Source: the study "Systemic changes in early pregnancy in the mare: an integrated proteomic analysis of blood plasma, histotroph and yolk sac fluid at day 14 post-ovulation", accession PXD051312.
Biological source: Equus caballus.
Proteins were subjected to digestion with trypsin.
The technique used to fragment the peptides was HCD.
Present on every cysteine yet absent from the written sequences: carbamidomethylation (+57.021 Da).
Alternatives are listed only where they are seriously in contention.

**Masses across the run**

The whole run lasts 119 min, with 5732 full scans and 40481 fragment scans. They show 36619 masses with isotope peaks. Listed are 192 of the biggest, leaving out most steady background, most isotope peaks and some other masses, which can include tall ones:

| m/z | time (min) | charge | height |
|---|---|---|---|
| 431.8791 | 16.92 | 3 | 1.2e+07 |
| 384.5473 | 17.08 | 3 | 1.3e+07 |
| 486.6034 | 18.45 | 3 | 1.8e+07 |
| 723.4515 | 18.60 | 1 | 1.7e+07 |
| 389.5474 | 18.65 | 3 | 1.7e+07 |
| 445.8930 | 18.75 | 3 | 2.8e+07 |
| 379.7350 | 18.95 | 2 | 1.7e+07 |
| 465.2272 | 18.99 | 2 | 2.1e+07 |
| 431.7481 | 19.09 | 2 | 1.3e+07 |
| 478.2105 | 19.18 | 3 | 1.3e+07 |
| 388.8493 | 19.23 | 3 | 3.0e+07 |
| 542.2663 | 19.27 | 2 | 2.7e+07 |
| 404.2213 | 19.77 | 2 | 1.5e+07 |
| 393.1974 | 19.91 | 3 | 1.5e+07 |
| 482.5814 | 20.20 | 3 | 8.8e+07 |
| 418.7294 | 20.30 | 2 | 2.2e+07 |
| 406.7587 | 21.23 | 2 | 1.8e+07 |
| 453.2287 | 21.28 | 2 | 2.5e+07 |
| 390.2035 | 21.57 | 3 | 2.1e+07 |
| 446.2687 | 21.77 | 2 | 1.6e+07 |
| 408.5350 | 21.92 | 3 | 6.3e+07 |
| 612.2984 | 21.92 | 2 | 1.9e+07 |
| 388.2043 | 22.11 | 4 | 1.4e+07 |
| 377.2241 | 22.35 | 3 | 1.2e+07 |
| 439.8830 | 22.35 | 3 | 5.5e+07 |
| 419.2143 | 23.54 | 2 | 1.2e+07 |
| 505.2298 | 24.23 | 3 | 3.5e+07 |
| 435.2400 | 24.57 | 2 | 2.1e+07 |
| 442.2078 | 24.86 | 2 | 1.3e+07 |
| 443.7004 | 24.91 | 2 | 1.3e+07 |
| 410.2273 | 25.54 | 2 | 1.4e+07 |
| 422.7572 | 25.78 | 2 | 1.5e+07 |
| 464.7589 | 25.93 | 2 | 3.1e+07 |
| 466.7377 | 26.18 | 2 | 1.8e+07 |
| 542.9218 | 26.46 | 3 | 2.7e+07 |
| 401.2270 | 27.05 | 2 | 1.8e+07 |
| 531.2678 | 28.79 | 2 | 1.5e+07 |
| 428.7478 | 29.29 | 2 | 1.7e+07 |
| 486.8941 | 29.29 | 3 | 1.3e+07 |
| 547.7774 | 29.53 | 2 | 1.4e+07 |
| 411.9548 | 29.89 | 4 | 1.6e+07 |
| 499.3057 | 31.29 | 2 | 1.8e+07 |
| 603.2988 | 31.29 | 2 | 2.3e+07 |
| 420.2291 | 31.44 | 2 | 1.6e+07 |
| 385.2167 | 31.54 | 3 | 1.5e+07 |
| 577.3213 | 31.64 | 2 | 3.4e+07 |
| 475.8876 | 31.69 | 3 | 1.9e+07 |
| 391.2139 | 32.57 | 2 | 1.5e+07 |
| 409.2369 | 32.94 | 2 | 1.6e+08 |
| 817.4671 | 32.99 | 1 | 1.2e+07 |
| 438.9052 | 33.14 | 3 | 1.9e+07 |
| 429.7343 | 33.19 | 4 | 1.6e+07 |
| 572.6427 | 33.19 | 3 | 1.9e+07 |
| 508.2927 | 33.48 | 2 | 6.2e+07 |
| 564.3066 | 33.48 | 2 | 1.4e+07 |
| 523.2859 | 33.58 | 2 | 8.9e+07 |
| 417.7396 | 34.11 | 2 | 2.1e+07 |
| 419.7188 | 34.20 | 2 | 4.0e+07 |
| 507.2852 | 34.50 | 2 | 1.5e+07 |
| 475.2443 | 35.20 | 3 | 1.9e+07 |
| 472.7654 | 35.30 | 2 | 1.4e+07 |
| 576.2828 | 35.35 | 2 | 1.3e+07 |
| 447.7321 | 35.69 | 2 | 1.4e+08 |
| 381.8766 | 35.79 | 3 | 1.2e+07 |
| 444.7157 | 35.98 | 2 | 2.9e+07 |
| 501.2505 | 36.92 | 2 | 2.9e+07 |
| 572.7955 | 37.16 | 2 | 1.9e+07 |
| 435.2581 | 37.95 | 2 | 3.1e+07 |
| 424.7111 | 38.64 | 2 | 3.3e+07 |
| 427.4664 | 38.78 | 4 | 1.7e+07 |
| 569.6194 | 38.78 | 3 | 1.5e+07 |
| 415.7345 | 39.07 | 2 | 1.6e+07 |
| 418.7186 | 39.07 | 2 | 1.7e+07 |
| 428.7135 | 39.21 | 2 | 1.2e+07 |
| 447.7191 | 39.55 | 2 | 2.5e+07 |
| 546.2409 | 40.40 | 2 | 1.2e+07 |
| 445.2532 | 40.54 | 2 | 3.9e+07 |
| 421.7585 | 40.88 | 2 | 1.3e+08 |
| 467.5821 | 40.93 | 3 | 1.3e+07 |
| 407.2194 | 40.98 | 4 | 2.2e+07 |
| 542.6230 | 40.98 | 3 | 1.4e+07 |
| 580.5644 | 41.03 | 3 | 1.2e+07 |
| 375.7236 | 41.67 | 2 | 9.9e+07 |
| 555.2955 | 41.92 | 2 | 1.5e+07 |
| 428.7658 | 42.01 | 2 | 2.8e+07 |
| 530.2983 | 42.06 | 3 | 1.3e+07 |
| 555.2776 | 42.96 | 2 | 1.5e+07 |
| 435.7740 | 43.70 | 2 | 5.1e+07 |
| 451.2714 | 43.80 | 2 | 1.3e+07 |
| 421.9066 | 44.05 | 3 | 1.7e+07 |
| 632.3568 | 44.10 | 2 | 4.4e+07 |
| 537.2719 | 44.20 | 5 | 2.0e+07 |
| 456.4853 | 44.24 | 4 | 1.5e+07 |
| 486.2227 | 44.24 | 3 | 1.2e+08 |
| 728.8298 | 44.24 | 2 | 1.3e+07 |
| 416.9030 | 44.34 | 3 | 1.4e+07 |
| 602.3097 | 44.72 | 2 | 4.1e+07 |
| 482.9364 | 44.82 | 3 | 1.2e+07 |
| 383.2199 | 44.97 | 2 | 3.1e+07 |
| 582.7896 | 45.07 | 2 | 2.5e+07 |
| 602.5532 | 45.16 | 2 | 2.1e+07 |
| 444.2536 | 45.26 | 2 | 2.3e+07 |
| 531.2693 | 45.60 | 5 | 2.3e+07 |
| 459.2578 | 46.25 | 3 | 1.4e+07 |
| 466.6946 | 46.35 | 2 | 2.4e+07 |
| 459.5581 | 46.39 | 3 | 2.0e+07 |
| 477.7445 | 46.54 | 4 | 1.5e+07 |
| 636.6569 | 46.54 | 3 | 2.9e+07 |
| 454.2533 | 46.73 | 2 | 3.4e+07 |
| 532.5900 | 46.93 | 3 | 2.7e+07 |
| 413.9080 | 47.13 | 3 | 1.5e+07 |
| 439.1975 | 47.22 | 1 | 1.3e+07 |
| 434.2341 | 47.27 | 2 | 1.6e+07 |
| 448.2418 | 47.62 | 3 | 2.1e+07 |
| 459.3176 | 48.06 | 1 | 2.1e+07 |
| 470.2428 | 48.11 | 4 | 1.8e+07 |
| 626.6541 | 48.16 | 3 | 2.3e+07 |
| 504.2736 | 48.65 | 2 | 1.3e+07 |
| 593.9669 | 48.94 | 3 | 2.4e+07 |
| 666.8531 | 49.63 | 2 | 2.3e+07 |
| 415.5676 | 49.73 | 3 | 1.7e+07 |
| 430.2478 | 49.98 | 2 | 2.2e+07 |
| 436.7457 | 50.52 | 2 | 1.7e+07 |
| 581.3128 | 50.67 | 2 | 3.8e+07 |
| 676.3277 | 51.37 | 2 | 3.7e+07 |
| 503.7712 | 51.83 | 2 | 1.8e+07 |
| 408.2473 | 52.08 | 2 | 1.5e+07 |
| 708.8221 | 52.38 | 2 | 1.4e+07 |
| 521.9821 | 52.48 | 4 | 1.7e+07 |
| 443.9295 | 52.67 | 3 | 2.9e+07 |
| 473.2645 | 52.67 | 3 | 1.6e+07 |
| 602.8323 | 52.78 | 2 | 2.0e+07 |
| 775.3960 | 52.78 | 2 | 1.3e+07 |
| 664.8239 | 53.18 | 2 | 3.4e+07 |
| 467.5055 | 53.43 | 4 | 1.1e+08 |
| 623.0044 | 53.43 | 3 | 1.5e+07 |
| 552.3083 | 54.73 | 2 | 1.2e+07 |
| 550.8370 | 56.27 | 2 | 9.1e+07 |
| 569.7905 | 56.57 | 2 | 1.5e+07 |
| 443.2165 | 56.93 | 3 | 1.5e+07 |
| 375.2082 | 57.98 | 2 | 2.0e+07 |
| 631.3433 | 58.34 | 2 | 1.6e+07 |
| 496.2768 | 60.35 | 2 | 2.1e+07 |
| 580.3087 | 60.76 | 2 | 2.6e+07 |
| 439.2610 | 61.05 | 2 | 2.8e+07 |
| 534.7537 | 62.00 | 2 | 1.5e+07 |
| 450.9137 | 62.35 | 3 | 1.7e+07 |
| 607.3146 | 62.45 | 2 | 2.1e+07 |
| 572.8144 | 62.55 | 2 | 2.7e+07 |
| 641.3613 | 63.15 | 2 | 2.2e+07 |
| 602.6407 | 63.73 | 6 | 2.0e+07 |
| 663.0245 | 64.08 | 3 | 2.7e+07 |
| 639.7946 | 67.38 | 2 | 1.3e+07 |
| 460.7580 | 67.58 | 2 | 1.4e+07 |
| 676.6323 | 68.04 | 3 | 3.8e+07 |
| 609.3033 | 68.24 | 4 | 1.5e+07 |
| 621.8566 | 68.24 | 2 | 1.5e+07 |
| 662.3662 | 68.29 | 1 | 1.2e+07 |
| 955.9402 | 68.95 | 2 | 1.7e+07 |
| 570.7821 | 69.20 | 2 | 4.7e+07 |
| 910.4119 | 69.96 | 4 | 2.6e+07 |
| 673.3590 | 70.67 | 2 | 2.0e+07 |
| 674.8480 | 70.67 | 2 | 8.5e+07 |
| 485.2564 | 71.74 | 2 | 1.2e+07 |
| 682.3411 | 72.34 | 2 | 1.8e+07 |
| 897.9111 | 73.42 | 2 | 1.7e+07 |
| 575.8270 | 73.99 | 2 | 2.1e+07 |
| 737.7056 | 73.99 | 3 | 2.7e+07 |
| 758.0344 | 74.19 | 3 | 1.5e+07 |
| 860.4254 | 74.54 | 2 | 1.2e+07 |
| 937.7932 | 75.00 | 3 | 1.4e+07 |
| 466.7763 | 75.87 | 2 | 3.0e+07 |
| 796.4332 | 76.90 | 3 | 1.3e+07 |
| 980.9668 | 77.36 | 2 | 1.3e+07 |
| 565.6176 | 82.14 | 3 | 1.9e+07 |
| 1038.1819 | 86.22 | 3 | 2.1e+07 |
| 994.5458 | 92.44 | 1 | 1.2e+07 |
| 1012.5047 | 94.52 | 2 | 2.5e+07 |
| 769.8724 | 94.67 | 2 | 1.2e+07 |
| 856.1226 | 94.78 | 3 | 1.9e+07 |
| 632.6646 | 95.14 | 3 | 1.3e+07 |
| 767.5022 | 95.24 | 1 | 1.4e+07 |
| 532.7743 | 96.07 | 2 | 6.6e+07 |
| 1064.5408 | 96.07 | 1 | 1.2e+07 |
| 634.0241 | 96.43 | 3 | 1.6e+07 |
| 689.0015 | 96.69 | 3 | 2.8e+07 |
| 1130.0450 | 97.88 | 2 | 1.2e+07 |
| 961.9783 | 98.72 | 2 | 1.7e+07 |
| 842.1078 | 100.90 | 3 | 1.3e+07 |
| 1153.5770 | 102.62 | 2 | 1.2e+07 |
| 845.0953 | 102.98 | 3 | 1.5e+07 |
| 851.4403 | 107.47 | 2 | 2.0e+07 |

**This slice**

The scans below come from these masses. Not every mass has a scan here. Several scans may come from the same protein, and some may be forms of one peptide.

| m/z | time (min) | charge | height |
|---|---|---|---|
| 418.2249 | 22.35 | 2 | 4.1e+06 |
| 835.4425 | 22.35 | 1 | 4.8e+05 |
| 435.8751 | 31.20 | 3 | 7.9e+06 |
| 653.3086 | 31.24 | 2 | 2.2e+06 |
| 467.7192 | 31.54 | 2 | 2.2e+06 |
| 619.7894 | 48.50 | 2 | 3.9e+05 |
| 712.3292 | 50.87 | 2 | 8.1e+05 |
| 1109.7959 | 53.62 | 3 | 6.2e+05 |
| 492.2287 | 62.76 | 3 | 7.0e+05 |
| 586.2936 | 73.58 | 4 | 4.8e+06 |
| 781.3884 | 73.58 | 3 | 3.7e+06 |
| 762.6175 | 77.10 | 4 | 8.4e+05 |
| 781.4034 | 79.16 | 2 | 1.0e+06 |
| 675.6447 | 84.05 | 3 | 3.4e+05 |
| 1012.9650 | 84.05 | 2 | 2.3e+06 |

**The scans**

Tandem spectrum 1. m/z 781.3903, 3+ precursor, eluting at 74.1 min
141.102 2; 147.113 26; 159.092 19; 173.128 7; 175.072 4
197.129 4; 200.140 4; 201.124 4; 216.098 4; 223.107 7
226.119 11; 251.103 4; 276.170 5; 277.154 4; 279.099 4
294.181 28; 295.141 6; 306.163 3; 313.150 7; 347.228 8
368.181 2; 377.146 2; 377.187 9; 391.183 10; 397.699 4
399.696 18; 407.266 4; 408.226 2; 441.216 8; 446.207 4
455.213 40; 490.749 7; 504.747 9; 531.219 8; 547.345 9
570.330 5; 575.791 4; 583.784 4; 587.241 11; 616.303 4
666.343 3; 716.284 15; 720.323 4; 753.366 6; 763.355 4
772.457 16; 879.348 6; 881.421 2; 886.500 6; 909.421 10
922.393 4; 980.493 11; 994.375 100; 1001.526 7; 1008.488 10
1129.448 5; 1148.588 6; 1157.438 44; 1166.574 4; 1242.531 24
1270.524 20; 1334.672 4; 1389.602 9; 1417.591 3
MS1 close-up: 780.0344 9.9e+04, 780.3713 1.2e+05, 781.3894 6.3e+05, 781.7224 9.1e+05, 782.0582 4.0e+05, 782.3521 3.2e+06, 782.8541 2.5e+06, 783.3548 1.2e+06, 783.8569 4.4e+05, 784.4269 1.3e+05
Peak assignments:
- y1, 147.113
- imm(W), 159.092
- a2, 175.072
- int(PQS-H2O), 295.141
- int(PQS), 313.150
- y3, 347.228
- int(FDN), 377.146
- b7++, 391.183
- b8-H2O++, 446.207
- b8++, 455.213
- b9++, 504.747
- b5, 531.219
- y5, 547.345
- b12-NH3++, 720.323
- b7-H2O, 763.355
- y7, 772.457
- a8, 881.421
- y8, 886.500
- b8, 909.421
- a9, 980.493
- y9, 1001.526
- b9, 1008.488
- y10, 1148.588
- y11, 1334.672
Peptide: DSDGRIHQVWFDNPQSISLK, near certain

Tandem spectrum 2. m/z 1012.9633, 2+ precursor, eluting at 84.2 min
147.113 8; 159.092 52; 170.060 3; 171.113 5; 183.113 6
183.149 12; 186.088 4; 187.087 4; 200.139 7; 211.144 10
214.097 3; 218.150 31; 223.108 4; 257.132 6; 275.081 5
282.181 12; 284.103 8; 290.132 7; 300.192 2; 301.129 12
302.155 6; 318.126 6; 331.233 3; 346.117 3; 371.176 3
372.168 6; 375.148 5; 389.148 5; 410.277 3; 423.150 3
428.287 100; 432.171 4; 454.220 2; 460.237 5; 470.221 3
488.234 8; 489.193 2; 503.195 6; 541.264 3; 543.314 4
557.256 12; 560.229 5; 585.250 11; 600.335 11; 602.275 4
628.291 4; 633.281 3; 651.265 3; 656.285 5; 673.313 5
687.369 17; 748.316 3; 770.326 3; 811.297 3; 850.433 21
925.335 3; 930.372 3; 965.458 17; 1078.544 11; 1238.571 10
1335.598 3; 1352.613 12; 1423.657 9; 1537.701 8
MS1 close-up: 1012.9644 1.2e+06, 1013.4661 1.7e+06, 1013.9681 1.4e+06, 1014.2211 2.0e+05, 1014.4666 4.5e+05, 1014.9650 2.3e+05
Peak assignments:
- y1, 147.113
- imm(W), 159.092
- b2, 171.113
- int(PI-CO), 183.149
- int(NA), 186.088
- y2-H2O, 200.139
- int(PI), 211.144
- y2, 218.150
- int(NC), 275.081
- int(PIA), 282.181
- int(MW-CO), 290.132
- int(WN), 301.129
- b3, 302.155
- int(MW), 318.126
- y3, 331.233
- int(ANC), 346.117
- int(WNA), 372.168
- int(GMW), 375.148
- int(CLD), 389.148
- y4-H2O, 410.277
- int(DYSG), 423.150
- y4, 428.287
- int(MWN), 432.171
- a4, 460.237
- b4-H2O, 470.221
- b4, 488.234
- int(GMWN), 489.193
- int(NCLD), 503.195
- y5, 543.314
- b5-NH3, 585.250
- y6, 600.335
- b5, 602.275
- b6-NH3, 656.285
- b6, 673.313
- y7, 687.369
- b7-NH3, 770.326
- y8, 850.433
- y9, 965.458
- y10, 1078.544
- y11, 1238.571
- y12-NH3, 1335.598
- y12, 1352.613
- y13, 1423.657
- y14, 1537.701
Peptide: IGMWNANCLDYSGDPIAK, near certain

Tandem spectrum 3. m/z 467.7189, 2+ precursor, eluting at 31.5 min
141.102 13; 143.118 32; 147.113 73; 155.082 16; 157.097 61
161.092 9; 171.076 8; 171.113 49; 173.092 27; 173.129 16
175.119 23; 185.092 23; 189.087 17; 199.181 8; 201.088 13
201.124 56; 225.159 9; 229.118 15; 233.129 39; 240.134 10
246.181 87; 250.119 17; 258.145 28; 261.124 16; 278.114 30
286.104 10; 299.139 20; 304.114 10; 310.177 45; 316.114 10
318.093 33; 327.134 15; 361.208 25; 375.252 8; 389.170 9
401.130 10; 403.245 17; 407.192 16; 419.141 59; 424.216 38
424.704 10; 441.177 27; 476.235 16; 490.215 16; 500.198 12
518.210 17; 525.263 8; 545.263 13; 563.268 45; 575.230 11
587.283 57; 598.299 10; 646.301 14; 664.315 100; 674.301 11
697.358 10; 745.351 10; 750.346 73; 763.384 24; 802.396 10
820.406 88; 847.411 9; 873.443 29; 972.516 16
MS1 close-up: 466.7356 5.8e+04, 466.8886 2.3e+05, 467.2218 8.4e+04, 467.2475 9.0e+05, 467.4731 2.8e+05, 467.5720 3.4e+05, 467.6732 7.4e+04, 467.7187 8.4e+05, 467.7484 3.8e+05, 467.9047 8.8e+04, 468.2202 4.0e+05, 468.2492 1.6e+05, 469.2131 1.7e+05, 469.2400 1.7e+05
Peak assignments:
- y1, 147.113
- a2, 157.097
- b2, 185.092
- y2, 310.177
- y3-NH3, 407.192
- y3, 424.216
- int(YYN), 441.177
- y4, 587.283
- y5, 750.346
Peptide: SPYYNYK, near certain
Probably co-isolated: LGVTSDDVK [z=2] - b2 171.113, y2 246.181, y3 361.208, y4 476.235, y5 563.268, y6 664.315, y7 763.384, y8 820.406

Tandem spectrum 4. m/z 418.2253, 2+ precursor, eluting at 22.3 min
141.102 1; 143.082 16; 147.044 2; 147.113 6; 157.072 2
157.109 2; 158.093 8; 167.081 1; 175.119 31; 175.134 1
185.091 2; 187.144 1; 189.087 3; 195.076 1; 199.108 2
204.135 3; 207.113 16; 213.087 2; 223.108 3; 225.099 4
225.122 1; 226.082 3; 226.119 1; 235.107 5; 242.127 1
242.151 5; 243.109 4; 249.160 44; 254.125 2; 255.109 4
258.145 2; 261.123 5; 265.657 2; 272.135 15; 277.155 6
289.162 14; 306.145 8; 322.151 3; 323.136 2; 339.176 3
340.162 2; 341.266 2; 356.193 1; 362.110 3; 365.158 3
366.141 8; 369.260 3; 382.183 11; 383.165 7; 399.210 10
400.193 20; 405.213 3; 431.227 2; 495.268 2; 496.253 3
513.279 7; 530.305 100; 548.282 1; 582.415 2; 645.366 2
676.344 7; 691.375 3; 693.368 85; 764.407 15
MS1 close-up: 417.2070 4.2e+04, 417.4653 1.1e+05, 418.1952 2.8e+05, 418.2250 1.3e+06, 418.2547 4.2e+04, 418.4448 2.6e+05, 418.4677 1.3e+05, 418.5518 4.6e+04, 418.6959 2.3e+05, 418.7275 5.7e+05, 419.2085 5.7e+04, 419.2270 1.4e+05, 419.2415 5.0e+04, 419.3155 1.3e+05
Peak assignments:
- b2, 143.082
- y1-H2O, 157.109
- y1-NH3, 158.093
- y1, 175.119
- int(AY-CO), 207.113
- int(AY), 235.107
- int(IQ), 242.151
- int(QN), 243.109
- int(YI-CO), 249.160
- y4++, 265.657
- y2-NH3, 272.135
- int(YI), 277.155
- y2, 289.162
- b3, 306.145
- int(IQN), 356.193
- y3-H2O, 399.210
- y3-NH3, 400.193
- int(YIQ), 405.213
- y4-NH3, 513.279
- y4, 530.305
- y5-NH3, 676.344
- y5, 693.368
- y6, 764.407
Peptide: AAYIQNR, near certain

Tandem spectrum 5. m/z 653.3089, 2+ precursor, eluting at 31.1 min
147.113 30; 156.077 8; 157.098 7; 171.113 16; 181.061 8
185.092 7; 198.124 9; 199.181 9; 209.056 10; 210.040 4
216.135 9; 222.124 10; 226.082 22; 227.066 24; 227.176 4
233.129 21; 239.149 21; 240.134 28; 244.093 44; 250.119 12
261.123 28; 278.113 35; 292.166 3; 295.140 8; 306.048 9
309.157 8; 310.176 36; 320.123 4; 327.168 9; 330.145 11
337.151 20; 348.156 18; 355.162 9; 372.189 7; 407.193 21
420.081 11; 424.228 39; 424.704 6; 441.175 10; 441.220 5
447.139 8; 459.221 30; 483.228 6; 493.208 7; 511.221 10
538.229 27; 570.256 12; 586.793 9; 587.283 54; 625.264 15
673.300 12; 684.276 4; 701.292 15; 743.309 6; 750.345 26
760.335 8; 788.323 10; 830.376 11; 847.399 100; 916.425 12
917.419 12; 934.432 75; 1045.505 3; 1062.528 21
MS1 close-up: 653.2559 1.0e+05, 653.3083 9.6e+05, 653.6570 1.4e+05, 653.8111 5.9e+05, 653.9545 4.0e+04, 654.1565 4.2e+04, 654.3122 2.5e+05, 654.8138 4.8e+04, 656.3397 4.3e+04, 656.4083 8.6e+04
Compared with scan 3, the neutral mass is about 371.18 Da heavier. The peaks in common include scan 3's y1, y2, y4 and y5.
Peak assignments:
- y1, 147.113
- int(SP-CO), 157.098
- int(SP), 185.092
- int(KS-H2O), 198.124
- int(KS), 216.135
- b2-H2O, 226.082
- b2-NH3, 227.066
- int(PY-CO), 233.129
- b2, 244.093
- int(YN-CO), 250.119
- int(PY), 261.123
- int(YN), 278.113
- y2-H2O, 292.166
- y2, 310.176
- int(SPY-H2O), 330.145
- int(SPY), 348.156
- b3-NH3, 355.162
- b3, 372.189
- y3-NH3, 407.193
- int(YYN), 441.175
- b4, 459.221
- int(SPYY), 511.221
- int(PYYN), 538.229
- y4-NH3, 570.256
- y9-H2O++, 586.793
- y4, 587.283
- int(PYYNY), 701.292
- y5, 750.345
- y6-NH3, 830.376
- y6, 847.399
- y7-H2O, 916.425
- y7, 934.432
- y8-NH3, 1045.505
- y8, 1062.528
Peptide: DQKSPYYNYK, near certain

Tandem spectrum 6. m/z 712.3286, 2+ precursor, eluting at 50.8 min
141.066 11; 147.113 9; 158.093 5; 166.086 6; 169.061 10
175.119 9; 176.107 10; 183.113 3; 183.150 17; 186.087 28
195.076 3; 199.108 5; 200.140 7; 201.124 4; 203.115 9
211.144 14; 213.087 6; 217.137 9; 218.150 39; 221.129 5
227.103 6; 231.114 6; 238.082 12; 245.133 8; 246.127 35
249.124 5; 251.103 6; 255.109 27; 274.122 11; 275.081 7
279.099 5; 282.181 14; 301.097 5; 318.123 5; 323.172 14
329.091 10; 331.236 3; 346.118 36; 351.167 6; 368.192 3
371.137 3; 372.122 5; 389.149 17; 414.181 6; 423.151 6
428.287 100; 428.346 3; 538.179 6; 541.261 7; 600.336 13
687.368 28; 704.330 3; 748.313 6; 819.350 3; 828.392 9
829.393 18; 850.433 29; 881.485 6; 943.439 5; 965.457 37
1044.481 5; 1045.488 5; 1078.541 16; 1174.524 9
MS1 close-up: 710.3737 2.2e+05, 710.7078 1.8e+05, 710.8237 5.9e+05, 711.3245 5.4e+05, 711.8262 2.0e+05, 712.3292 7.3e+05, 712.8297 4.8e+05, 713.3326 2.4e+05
Against scan 2, the neutral mass is about 601.27 Da lighter. Recurring here: that scan's y2, y3, y4, y6, y7, y8, y9 and y10.
Peak assignments:
- y1, 147.113
- a2, 158.093
- b2-NH3, 169.061
- int(PI-CO), 183.150
- b2, 186.087
- y2-H2O, 200.140
- y2-NH3, 201.124
- int(PI), 211.144
- int(DP), 213.087
- y2, 218.150
- int(CL-CO), 246.127
- int(YS), 251.103
- int(CL), 274.122
- int(NC), 275.081
- int(DY), 279.099
- int(PIA), 282.181
- a3, 318.123
- b3-NH3, 329.091
- y3, 331.236
- b3, 346.118
- int(CLD), 389.149
- int(DYSG), 423.151
- y4, 428.287
- y6, 600.336
- y7, 687.368
- y8, 850.433
- y9, 965.457
- y10, 1078.541
Peptide: ANCLDYSGDPIAK, near certain

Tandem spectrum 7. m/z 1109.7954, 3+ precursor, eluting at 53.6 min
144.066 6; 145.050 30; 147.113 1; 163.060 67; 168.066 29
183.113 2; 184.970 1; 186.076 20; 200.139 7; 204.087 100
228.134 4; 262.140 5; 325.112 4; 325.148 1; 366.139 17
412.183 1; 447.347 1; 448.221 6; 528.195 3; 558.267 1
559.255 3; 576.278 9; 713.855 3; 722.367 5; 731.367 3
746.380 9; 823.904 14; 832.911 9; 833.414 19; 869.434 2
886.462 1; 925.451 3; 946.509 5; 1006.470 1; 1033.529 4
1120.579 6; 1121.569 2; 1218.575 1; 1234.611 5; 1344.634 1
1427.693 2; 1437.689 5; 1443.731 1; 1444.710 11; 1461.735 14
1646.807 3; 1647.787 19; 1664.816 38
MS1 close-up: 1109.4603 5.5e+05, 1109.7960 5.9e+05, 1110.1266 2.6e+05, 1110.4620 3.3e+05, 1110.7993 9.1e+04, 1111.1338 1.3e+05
Peak assignments:
- HexNAc fragment oxonium, 144.066
- y1, 147.113
- HexNAc-2H2O oxonium, 168.066
- HexNAc-H2O oxonium, 186.076
- a2, 200.139
- HexNAc oxonium, 204.087
- b2, 228.134
- y2, 262.140
- b3-NH3, 325.148
- HexHexNAc oxonium, 366.139
- b4-NH3, 412.183
- y3, 448.221
- Hex2HexNAc oxonium, 528.195
- y4-H2O, 558.267
- y4-NH3, 559.255
- y4, 576.278
- Y0++, 731.367
- y6, 746.380
- Y1++, 832.911
- y7, 833.414
- b9-NH3, 869.434
- b9, 886.462
- y8, 946.509
- y9, 1033.529
- y11, 1234.611
- Y0, 1461.735
- Y1, 1664.816
Peptide: QVN[Glycan:HexNAc2Hex9]SSLSGIQWDK isolated at M+1, very likely

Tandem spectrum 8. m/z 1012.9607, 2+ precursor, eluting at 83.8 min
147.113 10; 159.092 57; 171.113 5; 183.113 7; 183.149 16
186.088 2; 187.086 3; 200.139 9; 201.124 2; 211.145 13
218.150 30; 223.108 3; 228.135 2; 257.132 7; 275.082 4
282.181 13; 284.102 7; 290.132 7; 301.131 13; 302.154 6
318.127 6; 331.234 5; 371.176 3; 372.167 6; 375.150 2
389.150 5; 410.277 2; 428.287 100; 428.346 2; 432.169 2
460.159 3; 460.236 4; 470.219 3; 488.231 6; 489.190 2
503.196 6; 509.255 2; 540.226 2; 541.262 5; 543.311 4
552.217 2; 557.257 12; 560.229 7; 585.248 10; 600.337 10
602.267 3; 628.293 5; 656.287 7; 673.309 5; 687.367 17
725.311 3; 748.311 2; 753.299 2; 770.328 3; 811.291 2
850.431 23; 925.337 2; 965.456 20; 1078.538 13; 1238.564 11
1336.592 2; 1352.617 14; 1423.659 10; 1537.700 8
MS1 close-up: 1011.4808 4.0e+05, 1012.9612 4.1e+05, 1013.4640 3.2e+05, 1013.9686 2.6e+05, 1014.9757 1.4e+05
Same precursor as scan 2 and at about the same time. Recurring here: that scan's y7, y8, y9, y10, y11, y12, y13 and y14.
Peak assignments:
- y1, 147.113
- imm(W), 159.092
- b2, 171.113
- int(PI-CO), 183.149
- int(NA), 186.088
- y2-H2O, 200.139
- y2-NH3, 201.124
- int(PI), 211.145
- y2, 218.150
- int(NC), 275.082
- int(PIA), 282.181
- int(MW-CO), 290.132
- int(WN), 301.131
- b3, 302.154
- int(MW), 318.127
- y3, 331.234
- int(WNA), 372.167
- int(GMW), 375.150
- int(CLD), 389.150
- y4-H2O, 410.277
- y4, 428.287
- int(MWN), 432.169
- int(NANC), 460.159
- a4, 460.236
- b4-H2O, 470.219
- b4, 488.231
- int(GMWN), 489.190
- y5, 543.311
- b5-NH3, 585.248
- y6, 600.337
- b6-NH3, 656.287
- b6, 673.309
- y7, 687.367
- b7-NH3, 770.328
- y8, 850.431
- y9, 965.456
- y10, 1078.538
- y11, 1238.564
- y12, 1352.617
- y13, 1423.659
- y14, 1537.700
Peptide: IGMWNANCLDYSGDPIAK, near certain

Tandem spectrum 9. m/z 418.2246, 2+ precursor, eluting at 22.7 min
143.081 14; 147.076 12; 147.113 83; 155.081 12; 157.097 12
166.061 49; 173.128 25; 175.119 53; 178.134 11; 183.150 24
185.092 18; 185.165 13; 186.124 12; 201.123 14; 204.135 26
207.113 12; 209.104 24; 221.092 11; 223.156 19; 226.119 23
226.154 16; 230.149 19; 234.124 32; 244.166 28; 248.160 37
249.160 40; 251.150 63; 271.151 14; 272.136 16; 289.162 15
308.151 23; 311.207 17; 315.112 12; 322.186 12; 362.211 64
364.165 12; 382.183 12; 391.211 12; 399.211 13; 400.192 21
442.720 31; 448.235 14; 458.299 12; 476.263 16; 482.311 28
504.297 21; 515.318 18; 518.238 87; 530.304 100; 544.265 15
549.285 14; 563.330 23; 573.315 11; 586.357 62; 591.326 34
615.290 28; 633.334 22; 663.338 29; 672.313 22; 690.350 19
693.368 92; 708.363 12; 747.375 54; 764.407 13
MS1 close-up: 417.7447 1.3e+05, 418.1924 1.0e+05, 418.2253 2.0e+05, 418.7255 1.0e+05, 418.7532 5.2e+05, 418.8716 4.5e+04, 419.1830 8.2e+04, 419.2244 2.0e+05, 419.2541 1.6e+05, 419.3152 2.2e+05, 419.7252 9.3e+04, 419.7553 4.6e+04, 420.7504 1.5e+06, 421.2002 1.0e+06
Same precursor as scan 4 and at about the same time. Recurring here: that scan's b2, y1, y2, y4, y5 and y6.
Peak assignments:
- b2, 143.081
- y1, 175.119
- y2-H2O, 271.151
- y2-NH3, 272.136
- y2, 289.162
- y3-H2O, 399.211
- y3-NH3, 400.192
- y4, 530.304
- y5, 693.368
- y6-NH3, 747.375
- y6, 764.407
Peptide: AAYIQNR, very likely
Probably co-isolated: IHAGPITK [z=2] - y1 147.113, y2 248.160, b2 251.150, b3 322.186, y4 458.299, b5 476.263, y5 515.318, y6 586.357

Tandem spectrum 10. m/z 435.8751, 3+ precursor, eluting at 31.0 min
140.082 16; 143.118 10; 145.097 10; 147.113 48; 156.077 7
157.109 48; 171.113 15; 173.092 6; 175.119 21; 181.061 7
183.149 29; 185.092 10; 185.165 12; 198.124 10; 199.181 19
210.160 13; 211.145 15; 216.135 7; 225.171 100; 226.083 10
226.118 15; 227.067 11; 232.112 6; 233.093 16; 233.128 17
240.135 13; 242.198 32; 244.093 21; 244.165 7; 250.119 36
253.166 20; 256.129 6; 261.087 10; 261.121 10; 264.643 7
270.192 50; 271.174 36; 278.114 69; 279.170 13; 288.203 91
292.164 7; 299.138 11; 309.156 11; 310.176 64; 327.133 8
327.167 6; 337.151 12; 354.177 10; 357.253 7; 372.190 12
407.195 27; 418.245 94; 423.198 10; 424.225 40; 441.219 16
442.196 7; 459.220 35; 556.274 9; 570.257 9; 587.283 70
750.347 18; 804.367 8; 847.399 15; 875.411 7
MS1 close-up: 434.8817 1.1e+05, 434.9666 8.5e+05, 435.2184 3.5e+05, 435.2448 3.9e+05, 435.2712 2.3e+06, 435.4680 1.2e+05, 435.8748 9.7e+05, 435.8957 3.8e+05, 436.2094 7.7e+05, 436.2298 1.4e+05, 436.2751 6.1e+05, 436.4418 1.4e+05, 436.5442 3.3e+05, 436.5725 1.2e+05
Same neutral mass as scan 5, in a different charge state and at about the same time. Recurring here: scan 5's b2, b3, b4, y1, y2, y4, y5 and y6.
Peak assignments:
- y1, 147.113
- b2-H2O, 226.083
- b2-NH3, 227.067
- b2, 244.093
- y2-H2O, 292.164
- y2, 310.176
- b3-H2O, 354.177
- b3, 372.190
- y3-NH3, 407.195
- b4-NH3, 442.196
- b4, 459.220
- b5, 556.274
- y4-NH3, 570.257
- y4, 587.283
- y5, 750.347
- y6, 847.399
Peptide: DQKSPYYNYK, near certain

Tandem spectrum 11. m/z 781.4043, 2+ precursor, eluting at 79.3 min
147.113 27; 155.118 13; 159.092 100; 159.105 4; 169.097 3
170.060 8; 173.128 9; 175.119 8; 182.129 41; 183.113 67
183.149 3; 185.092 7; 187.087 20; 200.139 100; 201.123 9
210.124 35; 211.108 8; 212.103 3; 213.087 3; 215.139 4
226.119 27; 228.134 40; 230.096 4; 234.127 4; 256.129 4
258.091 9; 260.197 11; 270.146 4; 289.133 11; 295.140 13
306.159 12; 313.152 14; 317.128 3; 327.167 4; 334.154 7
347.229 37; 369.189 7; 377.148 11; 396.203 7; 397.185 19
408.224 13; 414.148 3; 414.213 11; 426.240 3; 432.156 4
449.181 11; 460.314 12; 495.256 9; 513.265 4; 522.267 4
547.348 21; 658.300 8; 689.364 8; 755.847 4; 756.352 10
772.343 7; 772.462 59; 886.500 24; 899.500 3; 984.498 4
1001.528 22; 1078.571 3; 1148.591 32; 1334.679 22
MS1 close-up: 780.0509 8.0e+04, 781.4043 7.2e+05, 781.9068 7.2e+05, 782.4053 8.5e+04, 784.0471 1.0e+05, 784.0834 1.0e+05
Against scan 1, the neutral mass is about 780.36 Da lighter. Shared peaks include that scan's y1, y3, y5, y7, y8, y9, y10 and y11. Moved by the same mass: scan 1's b9 to 228.134 (b2 here).
Peak assignments:
- y1, 147.113
- imm(W), 159.092
- int(SI-CO), 173.128
- int(SI-H2O), 183.113
- a2, 200.139
- int(SI), 201.123
- b2-H2O, 210.124
- b2-NH3, 211.108
- int(NP), 212.103
- int(PQ), 226.119
- b2, 228.134
- y2, 260.197
- int(PQS-H2O), 295.140
- int(WF-CO), 306.159
- int(PQS), 313.152
- int(WF), 334.154
- y3, 347.229
- int(FDN), 377.148
- b3-H2O, 396.203
- b3-NH3, 397.185
- b3, 414.213
- int(WFD), 449.181
- y4, 460.314
- int(PQSIS), 513.265
- y5, 547.348
- b5-H2O, 658.300
- b6-H2O, 772.343
- y7, 772.462
- y8, 886.500
- y9-NH3, 984.498
- y9, 1001.528
- y10, 1148.591
- y11, 1334.679
Peptide: QVWFDNPQSISLK, near certain

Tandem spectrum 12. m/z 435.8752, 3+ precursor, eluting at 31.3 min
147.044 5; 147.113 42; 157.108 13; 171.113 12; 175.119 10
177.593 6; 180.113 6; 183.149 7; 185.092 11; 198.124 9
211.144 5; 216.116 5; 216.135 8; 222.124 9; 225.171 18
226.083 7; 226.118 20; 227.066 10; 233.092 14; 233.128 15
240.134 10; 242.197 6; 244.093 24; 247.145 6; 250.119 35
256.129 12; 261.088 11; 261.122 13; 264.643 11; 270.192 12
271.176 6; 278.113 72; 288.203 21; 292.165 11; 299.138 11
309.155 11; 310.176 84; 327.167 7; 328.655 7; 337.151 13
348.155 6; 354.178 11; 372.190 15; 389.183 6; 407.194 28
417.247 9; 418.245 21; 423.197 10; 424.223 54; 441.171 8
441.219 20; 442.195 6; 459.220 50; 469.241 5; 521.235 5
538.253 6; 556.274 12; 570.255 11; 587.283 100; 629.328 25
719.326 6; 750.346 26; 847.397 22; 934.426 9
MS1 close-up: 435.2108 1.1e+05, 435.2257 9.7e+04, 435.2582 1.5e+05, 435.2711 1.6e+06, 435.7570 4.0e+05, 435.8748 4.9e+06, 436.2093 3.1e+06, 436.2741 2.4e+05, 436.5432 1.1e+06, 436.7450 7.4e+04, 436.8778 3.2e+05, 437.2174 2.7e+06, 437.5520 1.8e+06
Same precursor as scan 10 and at about the same time. Recurring here: scan 10's b3, b4, b5, y1, y2, y4, y5 and y6.
Peak assignments:
- y1, 147.113
- b3-H2O++, 177.593
- int(SP), 185.092
- int(KS-H2O), 198.124
- int(KS), 216.135
- b2-H2O, 226.083
- b2-NH3, 227.066
- int(PY-CO), 233.128
- b2, 244.093
- int(YN-CO), 250.119
- int(PY), 261.122
- int(YN), 278.113
- y2-H2O, 292.165
- y2, 310.176
- int(SPY), 348.155
- b3-H2O, 354.178
- b3, 372.190
- y3-NH3, 407.194
- y3, 424.223
- b4-NH3, 442.195
- b4, 459.220
- b5, 556.274
- y4-NH3, 570.255
- y4, 587.283
- y5, 750.346
- y6, 847.397
- y7, 934.426
Peptide: DQKSPYYNYK, near certain

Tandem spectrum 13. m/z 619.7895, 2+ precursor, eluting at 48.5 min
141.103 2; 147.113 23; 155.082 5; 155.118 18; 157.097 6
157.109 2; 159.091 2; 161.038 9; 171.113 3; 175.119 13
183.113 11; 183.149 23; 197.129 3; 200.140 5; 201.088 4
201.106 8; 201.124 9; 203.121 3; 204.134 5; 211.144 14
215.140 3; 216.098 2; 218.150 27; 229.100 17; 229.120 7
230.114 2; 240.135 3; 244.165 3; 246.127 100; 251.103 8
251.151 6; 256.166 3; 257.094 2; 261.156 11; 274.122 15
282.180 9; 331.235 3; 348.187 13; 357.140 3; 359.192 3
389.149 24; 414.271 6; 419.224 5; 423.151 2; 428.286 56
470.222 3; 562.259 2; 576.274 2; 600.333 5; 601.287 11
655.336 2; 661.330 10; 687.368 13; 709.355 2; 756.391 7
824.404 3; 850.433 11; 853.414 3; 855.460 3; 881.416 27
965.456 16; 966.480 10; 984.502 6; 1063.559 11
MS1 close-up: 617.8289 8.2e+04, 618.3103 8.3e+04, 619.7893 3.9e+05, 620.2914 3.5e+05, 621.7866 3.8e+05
Compared with scan 6, this peptide measures about 185.08 Da lighter. Recurring here: that scan's y1, y2, y3, y4, y6, y7, y8 and y9.
Peak assignments:
- y1, 147.113
- int(PI-CO), 183.149
- y2-H2O, 200.140
- y2-NH3, 201.124
- int(PI), 211.144
- y2, 218.150
- int(LD), 229.120
- a2, 246.127
- int(YS), 251.103
- b2, 274.122
- int(PIA), 282.180
- y3, 331.235
- int(SGDP), 357.140
- b3, 389.149
- int(DYSG), 423.151
- y4, 428.286
- y6, 600.333
- y7, 687.368
- y8, 850.433
- y9, 965.456
Peptide: CLDYSGDPIAK, near certain

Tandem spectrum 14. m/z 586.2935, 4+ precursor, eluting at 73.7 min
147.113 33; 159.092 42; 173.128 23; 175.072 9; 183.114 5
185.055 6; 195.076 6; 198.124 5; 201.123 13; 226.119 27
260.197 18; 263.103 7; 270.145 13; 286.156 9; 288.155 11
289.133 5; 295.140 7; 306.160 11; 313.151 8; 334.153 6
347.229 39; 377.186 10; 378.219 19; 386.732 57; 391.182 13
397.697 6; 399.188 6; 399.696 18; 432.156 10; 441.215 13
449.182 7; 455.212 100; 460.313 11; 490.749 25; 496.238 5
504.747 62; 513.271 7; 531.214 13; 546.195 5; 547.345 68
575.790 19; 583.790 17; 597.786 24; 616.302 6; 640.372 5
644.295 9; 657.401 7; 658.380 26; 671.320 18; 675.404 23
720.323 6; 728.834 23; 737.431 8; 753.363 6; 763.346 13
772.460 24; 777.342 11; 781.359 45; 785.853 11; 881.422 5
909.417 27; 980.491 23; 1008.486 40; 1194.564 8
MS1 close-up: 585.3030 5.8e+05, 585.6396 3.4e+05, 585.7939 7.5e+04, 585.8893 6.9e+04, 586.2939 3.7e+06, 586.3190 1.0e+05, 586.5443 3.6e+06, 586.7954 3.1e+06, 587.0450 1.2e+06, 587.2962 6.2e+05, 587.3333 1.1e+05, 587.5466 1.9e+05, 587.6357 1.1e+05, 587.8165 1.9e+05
The same neutral mass as scan 1, in a different charge state and at about the same time. Shared peaks include scan 1's b8, b8++, b9, b9++, y1, y3, y5 and y7.
Peak assignments:
- y1, 147.113
- imm(W), 159.092
- int(SI-CO), 173.128
- a2, 175.072
- int(SI-H2O), 183.114
- b2-H2O, 185.055
- int(PQ-CO), 198.124
- int(SI), 201.123
- int(PQ), 226.119
- y2, 260.197
- int(FD), 263.103
- int(SIS-H2O), 270.145
- int(VW), 286.156
- int(SIS), 288.155
- int(PQS-H2O), 295.140
- int(WF-CO), 306.160
- int(PQS), 313.151
- int(WF), 334.153
- y3, 347.229
- y7-NH3++, 378.219
- y7++, 386.732
- b7++, 391.182
- int(WFD), 449.182
- b8++, 455.212
- y4, 460.313
- b9-NH3++, 496.238
- b9++, 504.747
- int(PQSIS), 513.271
- b5, 531.214
- y5, 547.345
- b10++, 597.786
- a6, 616.302
- b6, 644.295
- y6-NH3, 658.380
- b11++, 671.320
- y6, 675.404
- b12-NH3++, 720.323
- b12++, 728.834
- a7, 753.363
- b7-H2O, 763.346
- y7, 772.460
- b13-NH3++, 777.342
- b7, 781.359
- b13++, 785.853
- a8, 881.422
- b8, 909.417
- a9, 980.491
- b9, 1008.486
- b10, 1194.564
Peptide: DSDGRIHQVWFDNPQSISLK, near certain

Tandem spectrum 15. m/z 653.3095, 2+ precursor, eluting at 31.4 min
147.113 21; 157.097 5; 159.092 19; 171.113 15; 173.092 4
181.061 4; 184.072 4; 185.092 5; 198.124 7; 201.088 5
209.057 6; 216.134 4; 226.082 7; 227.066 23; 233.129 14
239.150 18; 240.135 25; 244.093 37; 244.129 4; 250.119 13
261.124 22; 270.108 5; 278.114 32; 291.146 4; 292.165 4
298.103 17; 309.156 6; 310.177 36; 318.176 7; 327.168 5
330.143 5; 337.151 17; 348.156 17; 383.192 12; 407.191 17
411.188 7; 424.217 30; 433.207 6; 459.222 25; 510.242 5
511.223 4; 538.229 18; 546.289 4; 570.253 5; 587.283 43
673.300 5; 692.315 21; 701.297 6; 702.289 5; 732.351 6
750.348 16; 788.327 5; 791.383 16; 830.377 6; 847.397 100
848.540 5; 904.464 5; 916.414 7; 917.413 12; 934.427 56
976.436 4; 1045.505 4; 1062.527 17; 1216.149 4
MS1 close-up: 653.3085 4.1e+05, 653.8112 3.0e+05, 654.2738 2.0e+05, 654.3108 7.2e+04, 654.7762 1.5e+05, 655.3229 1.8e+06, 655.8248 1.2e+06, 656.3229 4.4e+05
Same neutral mass as scan 12, in a different charge state and at about the same time. The peaks in common include scan 12's b4, y1, y2, y3, y4, y5, y6 and y7.
Peak assignments:
- y1, 147.113
- int(SP-CO), 157.097
- int(SP), 185.092
- int(KS-H2O), 198.124
- int(KS), 216.134
- b2-H2O, 226.082
- b2-NH3, 227.066
- int(PY-CO), 233.129
- b2, 244.093
- int(YN-CO), 250.119
- int(PY), 261.124
- int(YN), 278.114
- y2-H2O, 292.165
- y2, 310.177
- int(SPY-H2O), 330.143
- int(SPY), 348.156
- y3-NH3, 407.191
- y3, 424.217
- b4, 459.222
- int(SPYY), 511.223
- int(PYYN), 538.229
- y4-NH3, 570.253
- y4, 587.283
- int(PYYNY), 701.297
- y5, 750.348
- y6-NH3, 830.377
- y6, 847.397
- y7-H2O, 916.414
- y7-NH3, 917.413
- y7, 934.427
- y8-NH3, 1045.505
- y8, 1062.527
Peptide: DQKSPYYNYK, near certain
Probably co-isolated: EAMEDGEIDGNK [z=2] - b2 201.088, y3 318.176, y4 433.207, y5 546.289, y7 732.351

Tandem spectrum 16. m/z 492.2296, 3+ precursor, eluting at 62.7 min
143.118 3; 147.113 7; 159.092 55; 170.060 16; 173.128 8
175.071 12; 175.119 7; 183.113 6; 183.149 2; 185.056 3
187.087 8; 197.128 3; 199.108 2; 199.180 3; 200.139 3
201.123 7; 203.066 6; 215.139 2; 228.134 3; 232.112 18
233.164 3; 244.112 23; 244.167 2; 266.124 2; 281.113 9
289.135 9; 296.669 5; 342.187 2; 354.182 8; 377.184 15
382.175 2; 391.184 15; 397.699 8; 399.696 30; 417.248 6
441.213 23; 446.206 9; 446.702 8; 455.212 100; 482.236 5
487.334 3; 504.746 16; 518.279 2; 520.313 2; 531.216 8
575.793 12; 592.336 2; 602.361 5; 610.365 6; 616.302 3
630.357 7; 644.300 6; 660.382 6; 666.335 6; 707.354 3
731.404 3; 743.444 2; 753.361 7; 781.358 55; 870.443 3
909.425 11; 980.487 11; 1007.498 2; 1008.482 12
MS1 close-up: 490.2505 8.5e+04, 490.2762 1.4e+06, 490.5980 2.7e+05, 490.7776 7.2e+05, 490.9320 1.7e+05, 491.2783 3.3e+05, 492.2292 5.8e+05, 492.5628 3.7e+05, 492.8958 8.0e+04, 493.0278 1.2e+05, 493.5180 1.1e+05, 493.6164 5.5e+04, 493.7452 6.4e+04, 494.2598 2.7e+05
Relative to scan 14, the neutral mass is about 867.48 Da lighter. Shared peaks include that scan's b5, b6, b7, b7++, b8, b8++, b9 and b9++.
Peak assignments:
- imm(W), 159.092
- a2, 175.071
- b2-H2O, 185.056
- int(QV-CO), 200.139
- b2, 203.066
- int(QV), 228.134
- int(HQ), 266.124
- y2, 281.113
- b7-H2O++, 382.175
- b7++, 391.184
- b8-H2O++, 446.206
- b8-NH3++, 446.702
- b8++, 455.212
- b9++, 504.746
- b5, 531.216
- a6, 616.302
- b6, 644.300
- a7, 753.361
- b7, 781.358
- b8, 909.425
- a9, 980.487
- b9, 1008.482
Peptide: DSDGRIHQVWFD, near certain

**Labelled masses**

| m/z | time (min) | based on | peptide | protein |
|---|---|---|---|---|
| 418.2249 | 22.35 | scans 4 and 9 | AAYIQNR | CTBS |
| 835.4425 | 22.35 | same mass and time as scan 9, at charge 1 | AAYIQNR | CTBS |
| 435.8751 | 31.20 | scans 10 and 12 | DQKSPYYNYK | CTBS |
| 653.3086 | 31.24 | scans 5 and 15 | DQKSPYYNYK | CTBS |
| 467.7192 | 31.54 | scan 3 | SPYYNYK | CTBS |
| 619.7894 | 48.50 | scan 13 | CLDYSGDPIAK | CTBS |
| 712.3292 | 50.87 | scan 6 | ANCLDYSGDPIAK | CTBS |
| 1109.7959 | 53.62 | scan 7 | QVN[Glycan:HexNAc2Hex9]SSLSGIQWDK isolated at M+1 | CTBS |
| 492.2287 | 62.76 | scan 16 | DSDGRIHQVWFD | CTBS |
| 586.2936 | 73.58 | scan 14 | DSDGRIHQVWFDNPQSISLK | CTBS |
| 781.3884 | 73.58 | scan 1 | DSDGRIHQVWFDNPQSISLK | CTBS |
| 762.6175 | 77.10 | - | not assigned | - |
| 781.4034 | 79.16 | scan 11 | QVWFDNPQSISLK | CTBS |
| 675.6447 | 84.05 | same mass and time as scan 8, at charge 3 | IGMWNANCLDYSGDPIAK | CTBS |
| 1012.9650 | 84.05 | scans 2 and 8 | IGMWNANCLDYSGDPIAK | CTBS |

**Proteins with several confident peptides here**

- Scans 1, 2, 3, 4, 5, 6, 7, 8, 9, 10, 11, 12, 13, 14, 15 and 16: 10 peptides of Di-N-acetylchitobiase (CTBS, F6TSN2). These scans cover residues 293-342 and 347-364 of its 378 residues.